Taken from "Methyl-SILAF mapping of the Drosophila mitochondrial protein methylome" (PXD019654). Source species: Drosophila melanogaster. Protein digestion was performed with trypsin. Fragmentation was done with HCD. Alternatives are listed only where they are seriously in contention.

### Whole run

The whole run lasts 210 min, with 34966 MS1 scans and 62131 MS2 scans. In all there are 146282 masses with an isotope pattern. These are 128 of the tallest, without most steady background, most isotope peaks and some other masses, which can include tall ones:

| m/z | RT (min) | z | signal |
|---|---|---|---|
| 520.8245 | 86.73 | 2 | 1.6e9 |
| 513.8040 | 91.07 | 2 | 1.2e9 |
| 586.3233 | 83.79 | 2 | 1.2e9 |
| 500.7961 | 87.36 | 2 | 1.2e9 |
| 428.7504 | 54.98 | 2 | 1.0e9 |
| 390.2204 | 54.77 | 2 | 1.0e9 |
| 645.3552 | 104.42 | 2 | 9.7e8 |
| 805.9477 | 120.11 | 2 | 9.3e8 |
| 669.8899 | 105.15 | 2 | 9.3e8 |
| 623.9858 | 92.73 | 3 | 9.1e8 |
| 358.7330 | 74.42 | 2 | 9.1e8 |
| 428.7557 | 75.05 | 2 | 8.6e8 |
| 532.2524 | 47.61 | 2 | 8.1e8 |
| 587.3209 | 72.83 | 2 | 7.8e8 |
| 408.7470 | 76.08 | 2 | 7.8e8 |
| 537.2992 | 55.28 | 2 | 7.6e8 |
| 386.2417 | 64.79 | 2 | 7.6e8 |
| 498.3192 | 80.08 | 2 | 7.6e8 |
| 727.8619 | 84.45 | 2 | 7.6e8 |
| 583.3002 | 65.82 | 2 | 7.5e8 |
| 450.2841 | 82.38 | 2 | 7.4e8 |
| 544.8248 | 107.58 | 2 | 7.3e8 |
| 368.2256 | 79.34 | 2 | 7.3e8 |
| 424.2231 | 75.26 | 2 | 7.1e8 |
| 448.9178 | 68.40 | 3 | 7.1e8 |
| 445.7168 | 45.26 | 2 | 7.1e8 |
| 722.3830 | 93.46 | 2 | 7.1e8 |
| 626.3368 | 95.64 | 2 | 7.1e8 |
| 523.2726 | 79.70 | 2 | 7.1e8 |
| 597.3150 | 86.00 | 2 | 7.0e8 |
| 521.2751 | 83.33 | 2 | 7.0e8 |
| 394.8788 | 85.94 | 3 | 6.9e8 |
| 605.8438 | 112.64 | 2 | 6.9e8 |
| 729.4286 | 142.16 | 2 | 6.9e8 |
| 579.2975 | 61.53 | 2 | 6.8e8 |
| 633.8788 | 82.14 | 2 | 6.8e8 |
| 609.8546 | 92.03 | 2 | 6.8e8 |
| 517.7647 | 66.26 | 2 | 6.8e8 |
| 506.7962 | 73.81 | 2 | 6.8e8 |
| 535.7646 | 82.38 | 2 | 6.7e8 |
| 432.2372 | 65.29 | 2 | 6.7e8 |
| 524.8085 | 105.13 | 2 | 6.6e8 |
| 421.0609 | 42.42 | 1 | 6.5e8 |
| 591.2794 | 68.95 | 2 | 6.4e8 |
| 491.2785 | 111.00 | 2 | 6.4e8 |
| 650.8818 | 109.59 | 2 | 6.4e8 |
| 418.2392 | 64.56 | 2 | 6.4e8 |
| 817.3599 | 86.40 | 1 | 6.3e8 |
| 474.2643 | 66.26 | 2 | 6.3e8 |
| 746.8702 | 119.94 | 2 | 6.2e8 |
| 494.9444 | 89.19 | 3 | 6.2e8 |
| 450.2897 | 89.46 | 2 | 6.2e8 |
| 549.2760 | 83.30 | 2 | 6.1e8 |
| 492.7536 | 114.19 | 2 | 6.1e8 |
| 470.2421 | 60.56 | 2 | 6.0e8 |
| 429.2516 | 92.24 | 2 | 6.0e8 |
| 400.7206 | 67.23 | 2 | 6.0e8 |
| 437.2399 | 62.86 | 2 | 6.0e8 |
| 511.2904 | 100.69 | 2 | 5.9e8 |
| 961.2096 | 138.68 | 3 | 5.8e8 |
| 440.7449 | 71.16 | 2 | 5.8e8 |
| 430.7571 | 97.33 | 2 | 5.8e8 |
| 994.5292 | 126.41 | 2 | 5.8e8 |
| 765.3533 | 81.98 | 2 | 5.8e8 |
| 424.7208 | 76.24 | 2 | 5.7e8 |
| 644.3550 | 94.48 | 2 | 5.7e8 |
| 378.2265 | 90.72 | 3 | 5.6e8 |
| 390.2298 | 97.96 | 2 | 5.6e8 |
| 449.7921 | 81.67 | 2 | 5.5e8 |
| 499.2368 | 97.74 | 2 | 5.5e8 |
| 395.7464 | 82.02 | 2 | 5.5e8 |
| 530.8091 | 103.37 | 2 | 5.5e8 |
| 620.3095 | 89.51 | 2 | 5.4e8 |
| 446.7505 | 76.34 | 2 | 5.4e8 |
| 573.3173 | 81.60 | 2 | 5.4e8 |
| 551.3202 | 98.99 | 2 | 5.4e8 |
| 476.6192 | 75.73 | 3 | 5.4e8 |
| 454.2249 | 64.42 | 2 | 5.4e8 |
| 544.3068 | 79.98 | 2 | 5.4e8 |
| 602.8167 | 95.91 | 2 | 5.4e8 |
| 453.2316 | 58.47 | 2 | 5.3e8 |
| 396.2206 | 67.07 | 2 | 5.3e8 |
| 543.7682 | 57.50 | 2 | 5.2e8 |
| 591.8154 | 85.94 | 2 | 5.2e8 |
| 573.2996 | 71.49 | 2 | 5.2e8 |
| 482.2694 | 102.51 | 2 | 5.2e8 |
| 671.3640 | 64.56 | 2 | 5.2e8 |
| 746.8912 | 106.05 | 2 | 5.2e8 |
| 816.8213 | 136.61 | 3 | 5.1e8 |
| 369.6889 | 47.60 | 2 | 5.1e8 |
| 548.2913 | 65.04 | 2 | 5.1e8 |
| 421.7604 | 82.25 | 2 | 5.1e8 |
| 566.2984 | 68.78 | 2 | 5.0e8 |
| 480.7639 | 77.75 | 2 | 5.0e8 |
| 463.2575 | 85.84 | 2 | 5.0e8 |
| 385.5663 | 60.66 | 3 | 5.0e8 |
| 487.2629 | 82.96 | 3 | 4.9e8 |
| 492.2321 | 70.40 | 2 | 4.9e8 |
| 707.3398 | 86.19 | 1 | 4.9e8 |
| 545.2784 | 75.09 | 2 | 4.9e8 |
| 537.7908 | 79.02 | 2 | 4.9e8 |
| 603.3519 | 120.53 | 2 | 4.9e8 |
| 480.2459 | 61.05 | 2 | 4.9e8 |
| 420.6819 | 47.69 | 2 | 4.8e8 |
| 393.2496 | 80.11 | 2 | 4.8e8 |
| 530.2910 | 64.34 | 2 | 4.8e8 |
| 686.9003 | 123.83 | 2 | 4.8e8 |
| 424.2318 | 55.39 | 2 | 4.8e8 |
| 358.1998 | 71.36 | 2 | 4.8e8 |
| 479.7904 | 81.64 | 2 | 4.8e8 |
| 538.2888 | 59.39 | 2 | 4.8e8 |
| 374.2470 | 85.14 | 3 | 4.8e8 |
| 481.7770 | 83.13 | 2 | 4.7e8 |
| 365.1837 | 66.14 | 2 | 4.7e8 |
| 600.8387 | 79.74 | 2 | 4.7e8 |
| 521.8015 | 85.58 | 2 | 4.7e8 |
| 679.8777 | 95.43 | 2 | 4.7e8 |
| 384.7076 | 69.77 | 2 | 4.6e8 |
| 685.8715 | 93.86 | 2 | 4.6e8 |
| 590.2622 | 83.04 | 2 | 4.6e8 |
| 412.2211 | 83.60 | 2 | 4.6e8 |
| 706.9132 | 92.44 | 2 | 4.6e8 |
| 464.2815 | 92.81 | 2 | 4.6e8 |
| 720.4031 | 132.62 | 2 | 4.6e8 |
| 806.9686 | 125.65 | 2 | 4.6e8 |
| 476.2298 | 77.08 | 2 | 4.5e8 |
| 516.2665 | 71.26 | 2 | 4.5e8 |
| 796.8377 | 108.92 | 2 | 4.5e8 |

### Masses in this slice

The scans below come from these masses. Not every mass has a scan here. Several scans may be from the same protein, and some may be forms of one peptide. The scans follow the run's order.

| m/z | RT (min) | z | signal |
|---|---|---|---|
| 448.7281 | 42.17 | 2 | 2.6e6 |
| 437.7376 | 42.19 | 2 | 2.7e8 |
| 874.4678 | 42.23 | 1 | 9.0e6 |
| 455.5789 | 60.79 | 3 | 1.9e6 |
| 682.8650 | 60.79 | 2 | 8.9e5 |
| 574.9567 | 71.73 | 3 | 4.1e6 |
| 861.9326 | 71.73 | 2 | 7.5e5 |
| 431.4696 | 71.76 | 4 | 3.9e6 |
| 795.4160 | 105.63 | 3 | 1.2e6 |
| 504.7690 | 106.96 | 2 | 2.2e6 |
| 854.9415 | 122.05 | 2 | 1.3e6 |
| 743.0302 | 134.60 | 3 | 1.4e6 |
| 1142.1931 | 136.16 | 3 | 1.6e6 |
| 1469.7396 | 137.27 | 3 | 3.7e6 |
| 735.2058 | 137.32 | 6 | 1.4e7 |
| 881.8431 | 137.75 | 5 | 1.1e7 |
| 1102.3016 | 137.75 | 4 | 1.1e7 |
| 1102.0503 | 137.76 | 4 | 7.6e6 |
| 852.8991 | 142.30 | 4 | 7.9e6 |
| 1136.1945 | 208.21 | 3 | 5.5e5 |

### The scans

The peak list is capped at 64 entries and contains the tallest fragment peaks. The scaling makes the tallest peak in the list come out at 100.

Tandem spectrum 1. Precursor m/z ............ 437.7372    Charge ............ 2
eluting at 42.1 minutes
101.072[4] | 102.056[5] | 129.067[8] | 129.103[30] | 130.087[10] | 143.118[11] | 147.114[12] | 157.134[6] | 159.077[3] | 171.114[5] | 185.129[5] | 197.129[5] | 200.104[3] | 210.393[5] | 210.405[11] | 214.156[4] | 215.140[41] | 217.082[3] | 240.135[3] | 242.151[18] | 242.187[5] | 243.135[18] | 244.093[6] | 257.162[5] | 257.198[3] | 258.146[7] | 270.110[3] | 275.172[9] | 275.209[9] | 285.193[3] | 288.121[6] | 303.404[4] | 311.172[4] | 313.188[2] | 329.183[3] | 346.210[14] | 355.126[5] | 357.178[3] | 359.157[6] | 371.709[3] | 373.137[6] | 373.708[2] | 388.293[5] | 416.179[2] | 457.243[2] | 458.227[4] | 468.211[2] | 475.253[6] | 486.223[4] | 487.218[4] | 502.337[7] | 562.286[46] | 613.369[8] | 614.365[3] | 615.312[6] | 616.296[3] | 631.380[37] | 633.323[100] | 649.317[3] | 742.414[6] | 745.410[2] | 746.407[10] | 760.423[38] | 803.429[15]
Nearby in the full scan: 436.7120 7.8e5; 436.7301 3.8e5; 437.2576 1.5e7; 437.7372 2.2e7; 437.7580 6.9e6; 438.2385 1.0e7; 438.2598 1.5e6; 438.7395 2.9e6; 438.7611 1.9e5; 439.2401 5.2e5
Peptide: AGIASEAQK
Assignment confidence: 99%
Protein: Aconitate hydratase, mitochondrial (mAcon1, Q9VIE8)
Peak labels:
- a2, 101.072
- imm E, 102.056
- b2, 129.067
- y1-H2O, 129.103
- y1-NH3, 130.087
- int. GI-CO, 143.118
- y1, 147.114
- int. IA-CO, 157.134
- int. AS, 159.077
- int. GI, 171.114
- int. IA, 185.129
- int. AQ, 200.104
- a3, 214.156
- int. SE, 217.082
- b3, 242.151
- y2-H2O, 257.162
- y2-NH3, 258.146
- int. ASE-H2O, 270.110
- y2, 275.172
- a4, 285.193
- int. ASE, 288.121
- b4, 313.188
- y3-NH3, 329.183
- y3, 346.210
- int. ASEA, 359.157
- y7++, 373.708
- int. SEAQ, 416.179
- y4-H2O, 457.243
- y4-NH3, 458.227
- y4, 475.253
- y5, 562.286
- y6-H2O, 615.312
- y6-NH3, 616.296
- y6, 633.323
- y7, 746.407
- y8, 803.429

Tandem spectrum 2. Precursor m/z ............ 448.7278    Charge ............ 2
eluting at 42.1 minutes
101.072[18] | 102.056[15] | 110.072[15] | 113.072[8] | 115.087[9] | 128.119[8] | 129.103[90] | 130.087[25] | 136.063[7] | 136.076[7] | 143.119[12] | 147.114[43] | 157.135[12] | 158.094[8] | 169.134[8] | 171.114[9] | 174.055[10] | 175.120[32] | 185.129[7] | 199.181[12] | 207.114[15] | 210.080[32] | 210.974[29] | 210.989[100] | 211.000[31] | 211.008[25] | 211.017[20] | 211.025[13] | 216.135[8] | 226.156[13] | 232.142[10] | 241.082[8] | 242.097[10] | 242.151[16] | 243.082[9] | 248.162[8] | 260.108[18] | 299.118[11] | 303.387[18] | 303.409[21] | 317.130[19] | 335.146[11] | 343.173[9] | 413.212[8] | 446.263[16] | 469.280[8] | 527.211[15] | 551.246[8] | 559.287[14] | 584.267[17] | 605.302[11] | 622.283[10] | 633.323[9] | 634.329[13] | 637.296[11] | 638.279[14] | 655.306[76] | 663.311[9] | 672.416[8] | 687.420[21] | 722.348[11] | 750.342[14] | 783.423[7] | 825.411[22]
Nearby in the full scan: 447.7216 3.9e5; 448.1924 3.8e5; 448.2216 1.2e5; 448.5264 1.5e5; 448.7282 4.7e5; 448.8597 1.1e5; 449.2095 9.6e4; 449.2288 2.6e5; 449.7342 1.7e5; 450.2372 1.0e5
Relative to scan 1, the neutral mass is about 21.98 Da heavier. Recurring here: that scan's b3 and y1. Moved by the same mass: scan 1's y5 to 584.267, y6 to 655.306, y8 to 825.411.
Peptide: AGIASEAQK plus a sodium ion in place of a proton (+21.982 Da), site not determined
Assignment confidence: 90%
Protein: Aconitate hydratase, mitochondrial (mAcon1, Q9VIE8)
Peak labels:
- a2, 101.072
- y1-H2O, 129.103
- y1-NH3, 130.087
- y1, 147.114
- b3, 242.151
- y8++, 413.212
- b6, 551.246
- y5, 584.267
- b7, 622.283
- y6-H2O, 637.296
- y6-NH3, 638.279
- y6, 655.306
- a8, 722.348
- b8, 750.342
- y8, 825.411

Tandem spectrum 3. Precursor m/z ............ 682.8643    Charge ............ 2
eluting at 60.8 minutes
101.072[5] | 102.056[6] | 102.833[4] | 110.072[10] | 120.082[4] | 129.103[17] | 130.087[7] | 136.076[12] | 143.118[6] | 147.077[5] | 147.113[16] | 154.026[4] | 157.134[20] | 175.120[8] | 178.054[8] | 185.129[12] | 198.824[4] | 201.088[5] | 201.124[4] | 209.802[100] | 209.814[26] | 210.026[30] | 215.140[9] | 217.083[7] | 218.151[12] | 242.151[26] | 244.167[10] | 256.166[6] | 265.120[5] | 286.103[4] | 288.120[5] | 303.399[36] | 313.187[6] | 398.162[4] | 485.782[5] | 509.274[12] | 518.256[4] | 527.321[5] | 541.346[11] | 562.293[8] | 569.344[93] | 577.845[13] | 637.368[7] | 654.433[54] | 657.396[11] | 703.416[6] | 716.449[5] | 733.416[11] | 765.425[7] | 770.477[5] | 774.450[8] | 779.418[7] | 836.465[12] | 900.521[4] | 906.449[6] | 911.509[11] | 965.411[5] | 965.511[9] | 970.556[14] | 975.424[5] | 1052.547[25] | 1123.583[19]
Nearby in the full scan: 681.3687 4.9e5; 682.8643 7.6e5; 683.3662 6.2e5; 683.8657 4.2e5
Relative to scan 1, this peptide measures about 490.25 Da heavier. The peaks in common include scan 1's b3, b4 and y1. Shifted by that mass: that scan's y2 to 765.425 (y6 here), y3 to 836.465 (y7 here), y4 to 965.511 (y8 here), y5 to 1052.547 (y9 here), y6 to 1123.583 (y10 here).
Peptide: AGIASEAQKYQAK
Assignment confidence: 99%
Protein: Aconitate hydratase, mitochondrial (mAcon1, Q9VIE8)
Peak labels:
- a2, 101.072
- imm E, 102.056
- y1-H2O, 129.103
- y1-NH3, 130.087
- imm Y, 136.076
- y1, 147.113
- y2-NH3, 201.124
- y2, 218.151
- b3, 242.151
- int. ASE, 288.120
- b4, 313.187
- y4, 509.274
- y9-NH3++, 518.256
- y10++, 562.293
- y5, 637.368
- y6, 765.425
- y7, 836.465
- y8, 965.511
- y9, 1052.547
- y10, 1123.583

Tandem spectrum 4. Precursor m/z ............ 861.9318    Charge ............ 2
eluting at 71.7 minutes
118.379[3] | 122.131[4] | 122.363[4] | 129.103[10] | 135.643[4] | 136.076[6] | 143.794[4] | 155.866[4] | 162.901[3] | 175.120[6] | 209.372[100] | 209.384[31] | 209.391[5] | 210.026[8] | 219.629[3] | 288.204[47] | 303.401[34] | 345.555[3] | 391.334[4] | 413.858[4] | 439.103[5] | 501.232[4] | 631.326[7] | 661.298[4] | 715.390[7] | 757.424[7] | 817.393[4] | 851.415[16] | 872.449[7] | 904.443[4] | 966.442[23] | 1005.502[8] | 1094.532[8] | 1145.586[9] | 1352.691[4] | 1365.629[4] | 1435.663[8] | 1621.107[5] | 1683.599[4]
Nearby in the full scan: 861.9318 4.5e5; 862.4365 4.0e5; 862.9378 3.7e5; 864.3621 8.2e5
Peptide: LGENSKKN[+0.9840]GYPMDIR
Assignment confidence: 99%
Protein: Aconitate hydratase, mitochondrial (mAcon1, Q9VIE8)
Peak labels:
- imm Y, 136.076
- y1, 175.120
- y2, 288.204
- b5, 501.232
- y5, 631.326
- b7, 757.424
- y7, 851.415
- b8, 872.449
- y8, 966.442
- y9, 1094.532
- b13, 1435.663

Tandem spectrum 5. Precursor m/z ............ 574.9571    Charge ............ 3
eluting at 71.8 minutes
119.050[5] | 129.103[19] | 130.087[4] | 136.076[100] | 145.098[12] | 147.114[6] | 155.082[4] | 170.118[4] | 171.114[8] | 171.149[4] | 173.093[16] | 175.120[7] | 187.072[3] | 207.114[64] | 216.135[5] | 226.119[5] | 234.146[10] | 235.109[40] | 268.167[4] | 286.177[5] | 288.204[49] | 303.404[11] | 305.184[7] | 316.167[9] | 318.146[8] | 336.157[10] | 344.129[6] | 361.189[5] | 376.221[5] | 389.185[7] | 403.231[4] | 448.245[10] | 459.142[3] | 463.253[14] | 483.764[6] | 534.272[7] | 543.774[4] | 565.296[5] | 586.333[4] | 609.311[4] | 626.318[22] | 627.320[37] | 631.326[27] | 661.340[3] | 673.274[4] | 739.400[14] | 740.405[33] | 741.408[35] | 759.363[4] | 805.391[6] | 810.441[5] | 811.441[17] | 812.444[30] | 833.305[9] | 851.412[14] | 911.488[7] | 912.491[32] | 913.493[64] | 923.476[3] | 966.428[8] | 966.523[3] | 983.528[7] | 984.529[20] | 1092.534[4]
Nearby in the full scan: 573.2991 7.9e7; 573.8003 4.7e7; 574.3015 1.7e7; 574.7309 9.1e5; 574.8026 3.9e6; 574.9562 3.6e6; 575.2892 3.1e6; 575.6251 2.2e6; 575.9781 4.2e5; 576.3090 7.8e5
Same neutral mass as scan 4, in a different charge state and at about the same time. Recurring here: that scan's y1, y2, y5 and y7.
Peptide: LGENSKKN[+0.9840]GYPMDIR
Assignment confidence: 95%
Protein: Aconitate hydratase, mitochondrial (mAcon1, Q9VIE8)
Peak labels:
- imm Y, 136.076
- b2, 171.114
- y1, 175.120
- y2, 288.204
- y5++, 316.167
- int. GYP, 318.146
- int. PMD, 344.129
- y6-NH3++, 389.185
- y3, 403.231
- y4, 534.272
- y5, 631.326
- b7-NH3, 740.405
- y14++, 805.391
- y7, 851.412
- b10, 1092.534

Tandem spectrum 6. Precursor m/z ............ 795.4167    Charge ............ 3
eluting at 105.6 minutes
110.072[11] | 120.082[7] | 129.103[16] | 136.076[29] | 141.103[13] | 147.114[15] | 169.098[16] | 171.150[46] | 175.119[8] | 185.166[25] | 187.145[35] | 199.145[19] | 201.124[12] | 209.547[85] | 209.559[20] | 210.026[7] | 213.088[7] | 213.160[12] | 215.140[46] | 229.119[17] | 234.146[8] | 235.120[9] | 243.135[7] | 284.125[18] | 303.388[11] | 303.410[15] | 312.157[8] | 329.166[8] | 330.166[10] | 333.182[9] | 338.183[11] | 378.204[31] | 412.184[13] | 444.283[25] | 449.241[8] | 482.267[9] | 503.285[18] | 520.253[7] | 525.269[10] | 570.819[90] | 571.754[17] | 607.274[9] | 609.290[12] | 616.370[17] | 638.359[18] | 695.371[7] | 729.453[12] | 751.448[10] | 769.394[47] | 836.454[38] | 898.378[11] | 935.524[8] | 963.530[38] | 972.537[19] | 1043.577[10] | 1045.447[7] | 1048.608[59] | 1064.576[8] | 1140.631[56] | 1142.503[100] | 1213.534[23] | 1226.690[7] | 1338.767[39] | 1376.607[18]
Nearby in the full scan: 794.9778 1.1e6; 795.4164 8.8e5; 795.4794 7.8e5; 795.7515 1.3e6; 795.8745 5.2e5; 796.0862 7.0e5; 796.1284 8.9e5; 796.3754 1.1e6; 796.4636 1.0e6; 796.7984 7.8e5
Peptide: LDTLEPHVNGPFTPDLGHPISK
Assignment confidence: 90%
Protein: Aconitate hydratase, mitochondrial (mAcon1, Q9VIE8)
Peak labels:
- imm H, 110.072
- imm F, 120.082
- y1-H2O, 129.103
- y1, 147.114
- a2, 201.124
- b2, 229.119
- y2, 234.146
- b3-H2O, 312.157
- b3, 330.166
- y4, 444.283
- y9++, 482.267
- y6, 638.359
- y7, 751.448
- y9, 963.530
- y10, 1064.576

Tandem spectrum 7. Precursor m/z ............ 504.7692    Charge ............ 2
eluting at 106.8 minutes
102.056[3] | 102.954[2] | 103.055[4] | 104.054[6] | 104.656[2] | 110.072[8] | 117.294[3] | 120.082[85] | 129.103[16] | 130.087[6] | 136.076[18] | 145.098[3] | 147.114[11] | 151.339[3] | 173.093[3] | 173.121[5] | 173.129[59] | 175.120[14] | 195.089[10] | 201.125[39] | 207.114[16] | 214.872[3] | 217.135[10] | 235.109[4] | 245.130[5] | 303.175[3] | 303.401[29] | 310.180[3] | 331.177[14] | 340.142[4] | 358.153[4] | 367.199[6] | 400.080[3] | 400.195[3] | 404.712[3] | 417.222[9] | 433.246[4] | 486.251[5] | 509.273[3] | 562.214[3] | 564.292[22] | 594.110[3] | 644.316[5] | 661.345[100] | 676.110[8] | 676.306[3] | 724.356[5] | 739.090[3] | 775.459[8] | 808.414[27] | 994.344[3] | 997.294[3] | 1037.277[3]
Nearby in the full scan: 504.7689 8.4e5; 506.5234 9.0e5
Peptide: SLFPFNQR
Assignment confidence: 99%
Protein: Aconitate hydratase, mitochondrial (mAcon1, Q9VIE8)
Peak labels:
- imm F, 120.082
- a2, 173.129
- y1, 175.120
- b2, 201.125
- int. FP-CO, 217.135
- int. FP, 245.130
- y2, 303.175
- y5++, 331.177
- y3-NH3, 400.195
- y6++, 404.712
- y3, 417.222
- y4, 564.292
- y5-NH3, 644.316
- y5, 661.345
- y6, 808.414

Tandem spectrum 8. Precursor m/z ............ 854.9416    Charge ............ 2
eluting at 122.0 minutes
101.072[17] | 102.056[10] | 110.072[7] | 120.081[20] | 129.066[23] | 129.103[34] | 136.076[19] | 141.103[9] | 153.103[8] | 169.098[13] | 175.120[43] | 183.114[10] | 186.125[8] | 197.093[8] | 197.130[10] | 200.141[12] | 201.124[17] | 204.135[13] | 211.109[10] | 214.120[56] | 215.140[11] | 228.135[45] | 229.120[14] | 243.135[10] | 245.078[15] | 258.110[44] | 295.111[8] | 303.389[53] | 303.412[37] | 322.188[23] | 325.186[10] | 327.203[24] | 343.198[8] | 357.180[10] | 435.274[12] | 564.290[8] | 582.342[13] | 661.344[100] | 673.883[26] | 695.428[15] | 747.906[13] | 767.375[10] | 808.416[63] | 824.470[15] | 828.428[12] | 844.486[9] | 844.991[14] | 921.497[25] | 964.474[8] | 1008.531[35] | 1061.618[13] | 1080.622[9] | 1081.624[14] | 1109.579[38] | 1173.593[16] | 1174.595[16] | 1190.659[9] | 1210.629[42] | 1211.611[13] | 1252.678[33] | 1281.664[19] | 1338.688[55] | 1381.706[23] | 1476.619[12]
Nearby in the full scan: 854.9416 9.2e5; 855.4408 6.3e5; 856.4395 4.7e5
Compared with scan 7, this peptide measures about 700.34 Da heavier. Shared peaks include scan 7's y1, y4, y5 and y6.
Peptide: GAEIGATTSLFPFNQR
Assignment confidence: 99%
Protein: Aconitate hydratase, mitochondrial (mAcon1, Q9VIE8)
Peak labels:
- a2, 101.072
- imm E, 102.056
- imm F, 120.081
- b2, 129.066
- y1, 175.120
- b3, 258.110
- int. IGAT, 343.198
- y4, 564.290
- y5, 661.344
- y6, 808.416
- y7, 921.497
- y8, 1008.531
- y9, 1109.579
- y10, 1210.629
- y11, 1281.664
- y12, 1338.688

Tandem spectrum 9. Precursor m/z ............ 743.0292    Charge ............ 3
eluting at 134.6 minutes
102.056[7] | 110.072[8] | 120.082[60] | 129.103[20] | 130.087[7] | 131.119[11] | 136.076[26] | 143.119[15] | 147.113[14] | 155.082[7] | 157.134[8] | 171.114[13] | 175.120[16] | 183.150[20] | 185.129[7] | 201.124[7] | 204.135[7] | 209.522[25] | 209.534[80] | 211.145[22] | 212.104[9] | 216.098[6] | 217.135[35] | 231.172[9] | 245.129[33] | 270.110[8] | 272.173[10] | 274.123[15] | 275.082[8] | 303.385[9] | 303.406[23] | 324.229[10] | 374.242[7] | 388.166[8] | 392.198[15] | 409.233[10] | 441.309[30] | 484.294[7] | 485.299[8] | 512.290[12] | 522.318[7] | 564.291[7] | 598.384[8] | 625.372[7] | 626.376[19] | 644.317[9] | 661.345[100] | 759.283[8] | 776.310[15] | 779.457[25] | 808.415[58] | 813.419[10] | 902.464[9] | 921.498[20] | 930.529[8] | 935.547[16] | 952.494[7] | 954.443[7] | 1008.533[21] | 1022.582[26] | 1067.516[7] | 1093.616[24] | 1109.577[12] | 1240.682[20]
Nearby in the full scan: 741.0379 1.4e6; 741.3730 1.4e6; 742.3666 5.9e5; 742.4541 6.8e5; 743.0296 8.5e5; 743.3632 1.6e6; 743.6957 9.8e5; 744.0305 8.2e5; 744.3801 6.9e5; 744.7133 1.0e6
Against scan 8, this peptide measures about 518.20 Da heavier. Recurring here: scan 8's y1, y4, y5, y6, y7, y8 and y9. Moved by the same mass: that scan's b3 to 776.310 (b7 here).
Peptide: IC[+57.0215]NMGAEIGATTSLFPFNQR
Assignment confidence: 99%
Protein: Aconitate hydratase, mitochondrial (mAcon1, Q9VIE8)
Peak labels:
- imm E, 102.056
- imm F, 120.082
- y1, 175.120
- b2, 274.123
- b3, 388.166
- int. FPF, 392.198
- y4, 564.291
- y5-NH3, 644.317
- y5, 661.345
- b7-NH3, 759.283
- b7, 776.310
- y6, 808.415
- y7, 921.498
- y8, 1008.533
- y9, 1109.577

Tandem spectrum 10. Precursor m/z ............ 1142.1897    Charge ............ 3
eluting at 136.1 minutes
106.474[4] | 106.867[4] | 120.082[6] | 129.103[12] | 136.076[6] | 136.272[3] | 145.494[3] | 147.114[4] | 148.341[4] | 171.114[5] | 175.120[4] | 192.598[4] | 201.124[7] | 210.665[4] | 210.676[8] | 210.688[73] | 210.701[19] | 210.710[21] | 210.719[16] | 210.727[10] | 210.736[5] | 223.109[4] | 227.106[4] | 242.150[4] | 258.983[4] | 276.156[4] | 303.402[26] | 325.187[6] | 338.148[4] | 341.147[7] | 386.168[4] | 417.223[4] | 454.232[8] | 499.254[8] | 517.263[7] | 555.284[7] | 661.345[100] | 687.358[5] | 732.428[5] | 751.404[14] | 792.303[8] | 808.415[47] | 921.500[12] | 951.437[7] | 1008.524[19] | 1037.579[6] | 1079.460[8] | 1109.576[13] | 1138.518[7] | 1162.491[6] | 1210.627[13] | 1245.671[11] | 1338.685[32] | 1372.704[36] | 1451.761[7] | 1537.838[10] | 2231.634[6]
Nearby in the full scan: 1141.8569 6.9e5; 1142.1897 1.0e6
Peptide: GVDSISC[+57.0215]TGMATIC[+57.0215]N[+0.9840]M[+15.9949]GAEIGATTSLFPFNQR via the M+1 peak
Assignment confidence: 75%
Alternatives: GVDSISC[+57.0215]TGMATIC[+57.0215]NM[+15.9949]GAEIGATTSLFPFNQR via the M+2 peak, 10%
Protein: Aconitate hydratase, mitochondrial (mAcon1, Q9VIE8)
Peak labels, assuming the first:
- imm F, 120.082
- a2, 129.103
- int. IG, 171.114
- y1, 175.120
- int. SI, 201.124
- int. IGA, 242.150
- b4-H2O, 341.147
- y3, 417.223
- b5-H2O, 454.232
- y5, 661.345
- y6, 808.415
- y7, 921.500
- y8, 1008.524
- b11, 1079.460
- y9, 1109.576
- b12-H2O, 1162.491
- y10, 1210.627
- y12, 1338.685
- y13, 1451.761

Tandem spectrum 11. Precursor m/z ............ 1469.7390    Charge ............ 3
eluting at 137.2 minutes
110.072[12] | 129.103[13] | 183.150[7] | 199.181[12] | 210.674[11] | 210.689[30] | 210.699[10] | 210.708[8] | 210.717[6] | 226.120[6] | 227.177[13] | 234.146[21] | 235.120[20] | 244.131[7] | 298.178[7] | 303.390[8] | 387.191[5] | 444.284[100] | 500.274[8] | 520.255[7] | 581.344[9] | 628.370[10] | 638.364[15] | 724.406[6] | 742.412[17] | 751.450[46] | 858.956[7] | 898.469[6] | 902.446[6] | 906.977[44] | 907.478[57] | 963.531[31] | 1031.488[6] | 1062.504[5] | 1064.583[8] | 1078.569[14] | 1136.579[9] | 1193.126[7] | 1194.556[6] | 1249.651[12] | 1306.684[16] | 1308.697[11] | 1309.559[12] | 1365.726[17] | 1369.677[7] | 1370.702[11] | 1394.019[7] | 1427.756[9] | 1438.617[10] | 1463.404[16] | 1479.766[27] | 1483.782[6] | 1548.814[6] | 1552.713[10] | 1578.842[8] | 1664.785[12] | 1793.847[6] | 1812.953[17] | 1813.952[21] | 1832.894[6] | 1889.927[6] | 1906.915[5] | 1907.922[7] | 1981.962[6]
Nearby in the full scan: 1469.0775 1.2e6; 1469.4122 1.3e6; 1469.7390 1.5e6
Peptide: ILSADKNC[+57.0215]EYDELIEINLDTLEPHVNGPFTPDLGHPISK via the M+3 peak
Assignment confidence: 90%
Alternatives: ILSADKNC[+57.0215]EYDELIEIN[+0.9840]LDTLEPHVNGPFTPDLGHPISK via the M+2 peak, 5%
Protein: Aconitate hydratase, mitochondrial (mAcon1, Q9VIE8)
Peak labels, assuming the first:
- imm H, 110.072
- y1-H2O, 129.103
- a2, 199.181
- b2, 227.177
- y2, 234.146
- int. PH, 235.120
- int. DK, 244.131
- int. PIS, 298.178
- int. LSAD, 387.191
- y4, 444.284
- b5, 500.274
- int. PDLGH, 520.255
- y5, 581.344
- b6, 628.370
- y6, 638.364
- b7-H2O, 724.406
- b7, 742.412
- y7, 751.450
- y17-NH3++, 898.469
- b8, 902.446
- y17++, 906.977
- y17++ M+1, 907.478
- y9, 963.531
- b9, 1031.488
- y10, 1064.583
- y20++, 1078.569
- b10, 1194.556
- y23++, 1249.651
- y12, 1308.697
- y13, 1365.726
- y25++, 1370.702
- b12, 1438.617
- y14, 1479.766
- y27++, 1483.782
- y15, 1578.842
- b14, 1664.785
- b15, 1793.847
- y17, 1812.953
- y17 M+1, 1813.952
- b16, 1906.915
- b16 M+1, 1907.922

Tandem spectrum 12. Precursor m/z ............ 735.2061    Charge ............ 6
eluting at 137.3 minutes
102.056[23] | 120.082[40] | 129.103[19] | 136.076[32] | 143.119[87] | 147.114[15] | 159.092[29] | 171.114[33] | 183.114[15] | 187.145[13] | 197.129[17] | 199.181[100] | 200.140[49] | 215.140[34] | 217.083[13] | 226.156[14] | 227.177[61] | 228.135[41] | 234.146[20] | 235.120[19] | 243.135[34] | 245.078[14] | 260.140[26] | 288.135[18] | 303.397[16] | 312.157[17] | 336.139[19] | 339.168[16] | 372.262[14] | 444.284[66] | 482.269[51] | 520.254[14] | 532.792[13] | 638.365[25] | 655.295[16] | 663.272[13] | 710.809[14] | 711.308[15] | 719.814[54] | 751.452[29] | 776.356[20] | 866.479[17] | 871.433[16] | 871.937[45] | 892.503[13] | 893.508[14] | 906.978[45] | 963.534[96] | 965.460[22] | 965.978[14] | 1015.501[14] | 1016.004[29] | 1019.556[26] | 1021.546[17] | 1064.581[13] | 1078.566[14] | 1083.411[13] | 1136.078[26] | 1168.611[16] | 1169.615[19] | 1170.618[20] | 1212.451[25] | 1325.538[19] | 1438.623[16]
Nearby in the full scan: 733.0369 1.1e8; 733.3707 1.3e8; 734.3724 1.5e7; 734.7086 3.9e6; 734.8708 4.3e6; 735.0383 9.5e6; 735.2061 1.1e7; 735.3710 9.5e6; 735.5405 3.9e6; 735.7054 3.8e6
Peptide: ILSADKNC[+57.0215]EYDELIEINLDTLEPHVNGPFTPDLGHPISK via the M+2 peak
Assignment confidence: 85%
Alternatives: ILSADKNC[+57.0215]EYDELIEIN[+0.9840]LDTLEPHVNGPFTPDLGHPISK via the M+1 peak, 5%
Protein: Aconitate hydratase, mitochondrial (mAcon1, Q9VIE8)
Peak labels, assuming the first:
- imm E, 102.056
- imm F, 120.082
- y1-H2O, 129.103
- imm Y, 136.076
- int. LG-CO, 143.119
- y1, 147.114
- int. LG, 171.114
- int. TL-CO, 187.145
- int. TL-H2O, 197.129
- a2, 199.181
- int. IN-CO, 200.140
- int. TL, 215.140
- int. DT, 217.083
- b2, 227.177
- int. IN, 228.135
- y2, 234.146
- int. PH, 235.120
- int. EL, 243.135
- int. DE, 245.078
- y4, 444.284
- y9++, 482.269
- int. PDLGH, 520.254
- y10++, 532.792
- y6, 638.365
- b11++, 655.295
- b12-H2O++, 710.809
- b12-NH3++, 711.308
- b12++, 719.814
- y7, 751.452
- b13++, 776.356
- y8, 866.479
- y17++, 906.978
- y9, 963.534
- y10, 1064.581
- y20++, 1078.566
- y21++, 1136.078
- b12, 1438.623

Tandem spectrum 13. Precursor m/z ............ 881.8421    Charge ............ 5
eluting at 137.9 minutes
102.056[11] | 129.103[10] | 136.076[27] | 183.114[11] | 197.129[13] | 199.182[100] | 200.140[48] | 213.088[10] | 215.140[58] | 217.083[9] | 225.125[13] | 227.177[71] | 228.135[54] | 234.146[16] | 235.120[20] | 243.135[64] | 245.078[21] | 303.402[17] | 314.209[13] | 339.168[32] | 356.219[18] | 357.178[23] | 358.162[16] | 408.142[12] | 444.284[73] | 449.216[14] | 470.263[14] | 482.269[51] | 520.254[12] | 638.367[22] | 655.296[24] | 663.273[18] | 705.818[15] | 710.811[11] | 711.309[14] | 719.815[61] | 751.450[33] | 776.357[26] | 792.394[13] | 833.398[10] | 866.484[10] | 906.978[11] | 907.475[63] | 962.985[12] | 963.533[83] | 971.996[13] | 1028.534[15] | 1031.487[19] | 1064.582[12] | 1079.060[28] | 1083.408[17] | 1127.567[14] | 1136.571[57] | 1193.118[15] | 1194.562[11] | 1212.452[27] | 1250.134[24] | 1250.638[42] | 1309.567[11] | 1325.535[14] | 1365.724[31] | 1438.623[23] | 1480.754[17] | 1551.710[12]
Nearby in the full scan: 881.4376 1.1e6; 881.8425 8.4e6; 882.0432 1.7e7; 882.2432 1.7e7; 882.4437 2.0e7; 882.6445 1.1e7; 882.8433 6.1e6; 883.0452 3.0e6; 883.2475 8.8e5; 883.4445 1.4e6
Compared with scan 6, this peptide measures about 2020.95 Da heavier. Recurring here: scan 6's y2, y4, y6, y7, y9, y9++ and y10.
Peptide: ILSADKNC[+57.0215]EYDELIEINLDTLEPHVN[+0.9840]GPFTPDLGHPISK
Assignment confidence: 98%
Protein: Aconitate hydratase, mitochondrial (mAcon1, Q9VIE8)
Peak labels:
- imm E, 102.056
- y1-H2O, 129.103
- imm Y, 136.076
- int. TL-H2O, 197.129
- a2, 199.182
- int. IN-CO, 200.140
- int. PD, 213.088
- int. TL, 215.140
- int. DT, 217.083
- int. EL-H2O, 225.125
- b2, 227.177
- int. IN, 228.135
- y2, 234.146
- int. PH, 235.120
- int. EL, 243.135
- int. DE, 245.078
- b3, 314.209
- int. EIN-H2O, 339.168
- int. ELI, 356.219
- int. EIN, 357.178
- int. DEL, 358.162
- int. EYD, 408.142
- y4, 444.284
- int. PHVN[+0.9840], 449.216
- int. IEIN, 470.263
- y9++, 482.269
- int. PDLGH, 520.254
- y6, 638.367
- b11++, 655.296
- b12-H2O++, 710.811
- b12-NH3++, 711.309
- b12++, 719.815
- y7, 751.450
- b13++, 776.357
- y8, 866.484
- y17++, 907.475
- y18-H2O++, 962.985
- y9, 963.533
- y18++, 971.996
- y19++, 1028.534
- b9, 1031.487
- y10, 1064.582
- y20++, 1079.060
- y21-H2O++, 1127.567
- y21++, 1136.571
- y22++, 1193.118
- b10, 1194.562
- y23++, 1250.134
- y23++ M+1, 1250.638
- y13, 1365.724
- b12, 1438.623
- y14, 1480.754
- b13, 1551.710

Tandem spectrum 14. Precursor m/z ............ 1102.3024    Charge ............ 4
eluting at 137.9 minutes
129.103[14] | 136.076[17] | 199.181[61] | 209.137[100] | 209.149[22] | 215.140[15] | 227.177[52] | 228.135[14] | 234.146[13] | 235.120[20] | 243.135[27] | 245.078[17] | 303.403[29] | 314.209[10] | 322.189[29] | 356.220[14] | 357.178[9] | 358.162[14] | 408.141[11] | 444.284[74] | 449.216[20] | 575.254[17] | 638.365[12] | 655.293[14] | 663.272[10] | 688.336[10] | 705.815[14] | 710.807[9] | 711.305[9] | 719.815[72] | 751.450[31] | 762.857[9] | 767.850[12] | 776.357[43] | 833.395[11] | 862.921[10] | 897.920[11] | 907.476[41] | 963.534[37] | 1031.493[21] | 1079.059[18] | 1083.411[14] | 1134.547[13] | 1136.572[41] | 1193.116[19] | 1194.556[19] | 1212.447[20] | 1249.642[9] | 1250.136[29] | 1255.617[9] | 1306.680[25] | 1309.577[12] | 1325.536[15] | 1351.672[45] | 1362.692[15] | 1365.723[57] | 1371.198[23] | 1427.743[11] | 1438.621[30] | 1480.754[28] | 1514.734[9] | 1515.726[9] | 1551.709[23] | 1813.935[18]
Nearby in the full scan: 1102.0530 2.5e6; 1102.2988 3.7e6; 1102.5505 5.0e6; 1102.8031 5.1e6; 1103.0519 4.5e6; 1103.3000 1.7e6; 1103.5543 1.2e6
Peptide: ILSADKNC[+57.0215]EYDELIEINLDTLEPHVN[+0.9840]GPFTPDLGHPISK via the M+1 peak
Assignment confidence: 90%
Protein: Aconitate hydratase, mitochondrial (mAcon1, Q9VIE8)
Peak labels:
- y1-H2O, 129.103
- imm Y, 136.076
- a2, 199.181
- int. TL, 215.140
- b2, 227.177
- int. IN, 228.135
- y2, 234.146
- int. PH, 235.120
- int. EL, 243.135
- int. DE, 245.078
- b3, 314.209
- int. ELI, 356.220
- int. EIN, 357.178
- int. DEL, 358.162
- int. EYD, 408.141
- y4, 444.284
- int. PHVN[+0.9840], 449.216
- y6, 638.365
- b11++, 655.293
- b12-H2O++, 710.807
- b12-NH3++, 711.305
- b12++, 719.815
- y7, 751.450
- b13-NH3++, 767.850
- b13++, 776.357
- y17++, 907.476
- y9, 963.534
- b9, 1031.493
- y20++, 1079.059
- y21++, 1136.572
- y22++, 1193.116
- b10, 1194.556
- y23++, 1250.136
- y24++, 1306.680
- b11, 1309.577
- y25-NH3++, 1362.692
- y13, 1365.723
- y25++, 1371.198
- y26++, 1427.743
- b12, 1438.621
- y14, 1480.754
- b13, 1551.709
- y17, 1813.935

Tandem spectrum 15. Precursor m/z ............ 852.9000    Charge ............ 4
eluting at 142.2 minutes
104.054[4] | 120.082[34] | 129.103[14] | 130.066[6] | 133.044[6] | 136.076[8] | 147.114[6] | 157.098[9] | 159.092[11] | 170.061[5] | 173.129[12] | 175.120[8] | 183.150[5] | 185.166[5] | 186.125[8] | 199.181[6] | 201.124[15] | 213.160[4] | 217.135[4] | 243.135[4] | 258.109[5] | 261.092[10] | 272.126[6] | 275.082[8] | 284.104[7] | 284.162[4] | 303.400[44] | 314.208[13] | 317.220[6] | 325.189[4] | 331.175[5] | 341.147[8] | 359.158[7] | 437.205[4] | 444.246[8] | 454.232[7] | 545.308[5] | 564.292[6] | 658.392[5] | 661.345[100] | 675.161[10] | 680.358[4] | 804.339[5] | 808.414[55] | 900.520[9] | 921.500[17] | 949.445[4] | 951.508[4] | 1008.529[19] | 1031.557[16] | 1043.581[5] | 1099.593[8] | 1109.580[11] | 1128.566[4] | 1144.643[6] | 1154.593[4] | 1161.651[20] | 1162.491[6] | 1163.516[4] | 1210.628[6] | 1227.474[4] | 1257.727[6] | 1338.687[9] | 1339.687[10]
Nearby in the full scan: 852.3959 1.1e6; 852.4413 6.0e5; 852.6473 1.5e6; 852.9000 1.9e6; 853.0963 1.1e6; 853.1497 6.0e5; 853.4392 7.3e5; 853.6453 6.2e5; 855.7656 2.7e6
Peptide: GVDSISC[+57.0215]TGMATIC[+57.0215]NMGAEIGATTSLFPFNQR via the M+2 peak
Assignment confidence: 85%
Protein: Aconitate hydratase, mitochondrial (mAcon1, Q9VIE8)
Peak labels:
- imm M, 104.054
- imm F, 120.082
- a2, 129.103
- imm C(cam), 133.044
- b2, 157.098
- int. SI-CO, 173.129
- y1, 175.120
- int. SI, 201.124
- int. EI, 243.135
- int. GAE, 258.109
- b3, 272.126
- int. C[+57.0215]N, 275.082
- y5++, 331.175
- b4-H2O, 341.147
- b4, 359.158
- b5-H2O, 454.232
- y4, 564.292
- y5, 661.345
- y6, 808.414
- y7, 921.500
- y8, 1008.529
- y9, 1109.580
- b12-H2O, 1162.491
- y10, 1210.628
- y12, 1338.687
- y12 M+1, 1339.687

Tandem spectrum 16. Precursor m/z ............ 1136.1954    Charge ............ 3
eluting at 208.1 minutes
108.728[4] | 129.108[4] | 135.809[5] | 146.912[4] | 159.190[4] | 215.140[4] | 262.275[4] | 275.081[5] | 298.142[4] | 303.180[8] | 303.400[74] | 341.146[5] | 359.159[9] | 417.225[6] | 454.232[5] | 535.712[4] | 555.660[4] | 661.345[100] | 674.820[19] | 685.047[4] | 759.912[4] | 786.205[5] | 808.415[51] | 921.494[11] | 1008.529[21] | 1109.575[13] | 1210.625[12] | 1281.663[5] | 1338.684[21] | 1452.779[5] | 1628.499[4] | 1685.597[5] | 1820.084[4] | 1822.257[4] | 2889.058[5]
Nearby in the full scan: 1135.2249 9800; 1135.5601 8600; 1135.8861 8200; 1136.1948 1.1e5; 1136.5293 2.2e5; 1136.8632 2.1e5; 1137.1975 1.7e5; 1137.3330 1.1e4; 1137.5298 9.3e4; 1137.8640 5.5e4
Against scan 9, the neutral mass is about 1179.50 Da heavier. The peaks in common include scan 9's y5, y6, y7, y8 and y9.
Peptide: GVDSISC[+57.0215]TGMATIC[+57.0215]NMGAEIGATTSLFPFNQR
Assignment confidence: 90%
Protein: Aconitate hydratase, mitochondrial (mAcon1, Q9VIE8)
Peak labels:
- int. TI, 215.140
- int. C[+57.0215]N, 275.081
- y2, 303.180
- b4-H2O, 341.146
- b4, 359.159
- y3, 417.225
- b5-H2O, 454.232
- y5, 661.345
- y6, 808.415
- y7, 921.494
- y8, 1008.529
- y9, 1109.575
- y10, 1210.625
- y11, 1281.663
- y12, 1338.684

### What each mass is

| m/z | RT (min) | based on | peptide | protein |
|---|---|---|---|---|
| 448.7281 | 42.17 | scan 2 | AGIASEAQK + a sodium ion in place of a proton (+21.982 Da) (site open) | mAcon1 |
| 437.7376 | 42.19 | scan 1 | AGIASEAQK | mAcon1 |
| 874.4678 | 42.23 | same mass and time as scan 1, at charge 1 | AGIASEAQK | mAcon1 |
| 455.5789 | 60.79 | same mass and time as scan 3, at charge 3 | AGIASEAQKYQAK | mAcon1 |
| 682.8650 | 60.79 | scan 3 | AGIASEAQKYQAK | mAcon1 |
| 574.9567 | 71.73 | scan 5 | LGENSKKN[+0.9840]GYPMDIR | mAcon1 |
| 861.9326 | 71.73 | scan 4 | LGENSKKN[+0.9840]GYPMDIR | mAcon1 |
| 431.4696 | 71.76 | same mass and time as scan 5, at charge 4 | LGENSKKN[+0.9840]GYPMDIR | mAcon1 |
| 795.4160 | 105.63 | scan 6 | LDTLEPHVNGPFTPDLGHPISK | mAcon1 |
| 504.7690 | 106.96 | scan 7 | SLFPFNQR | mAcon1 |
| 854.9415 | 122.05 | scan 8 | GAEIGATTSLFPFNQR | mAcon1 |
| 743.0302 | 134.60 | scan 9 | IC[+57.0215]NMGAEIGATTSLFPFNQR | mAcon1 |
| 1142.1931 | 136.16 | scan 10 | GVDSISC[+57.0215]TGMATIC[+57.0215]N[+0.9840]M[+15.9949]GAEIGATTSLFPFNQR via the M+1 peak (uncertain) | mAcon1 |
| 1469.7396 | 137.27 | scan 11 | ILSADKNC[+57.0215]EYDELIEINLDTLEPHVNGPFTPDLGHPISK via the M+3 peak | mAcon1 |
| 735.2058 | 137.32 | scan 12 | ILSADKNC[+57.0215]EYDELIEINLDTLEPHVNGPFTPDLGHPISK via the M+2 peak | mAcon1 |
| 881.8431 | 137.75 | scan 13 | ILSADKNC[+57.0215]EYDELIEINLDTLEPHVN[+0.9840]GPFTPDLGHPISK | mAcon1 |
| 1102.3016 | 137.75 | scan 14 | ILSADKNC[+57.0215]EYDELIEINLDTLEPHVN[+0.9840]GPFTPDLGHPISK via the M+1 peak | mAcon1 |
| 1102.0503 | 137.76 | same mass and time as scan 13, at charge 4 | ILSADKNC[+57.0215]EYDELIEINLDTLEPHVN[+0.9840]GPFTPDLGHPISK | mAcon1 |
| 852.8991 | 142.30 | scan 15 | GVDSISC[+57.0215]TGMATIC[+57.0215]NMGAEIGATTSLFPFNQR via the M+2 peak | mAcon1 |
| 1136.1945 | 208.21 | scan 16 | GVDSISC[+57.0215]TGMATIC[+57.0215]NMGAEIGATTSLFPFNQR | mAcon1 |

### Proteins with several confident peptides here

- Scans 1, 2, 3, 4, 5, 6, 7, 8, 9, 10, 11, 12, 13, 14, 15 and 16: 9 peptides of Aconitate hydratase, mitochondrial (mAcon1, Q9VIE8). These scans cover residues 278-309 and 320-386 of its 787 residues.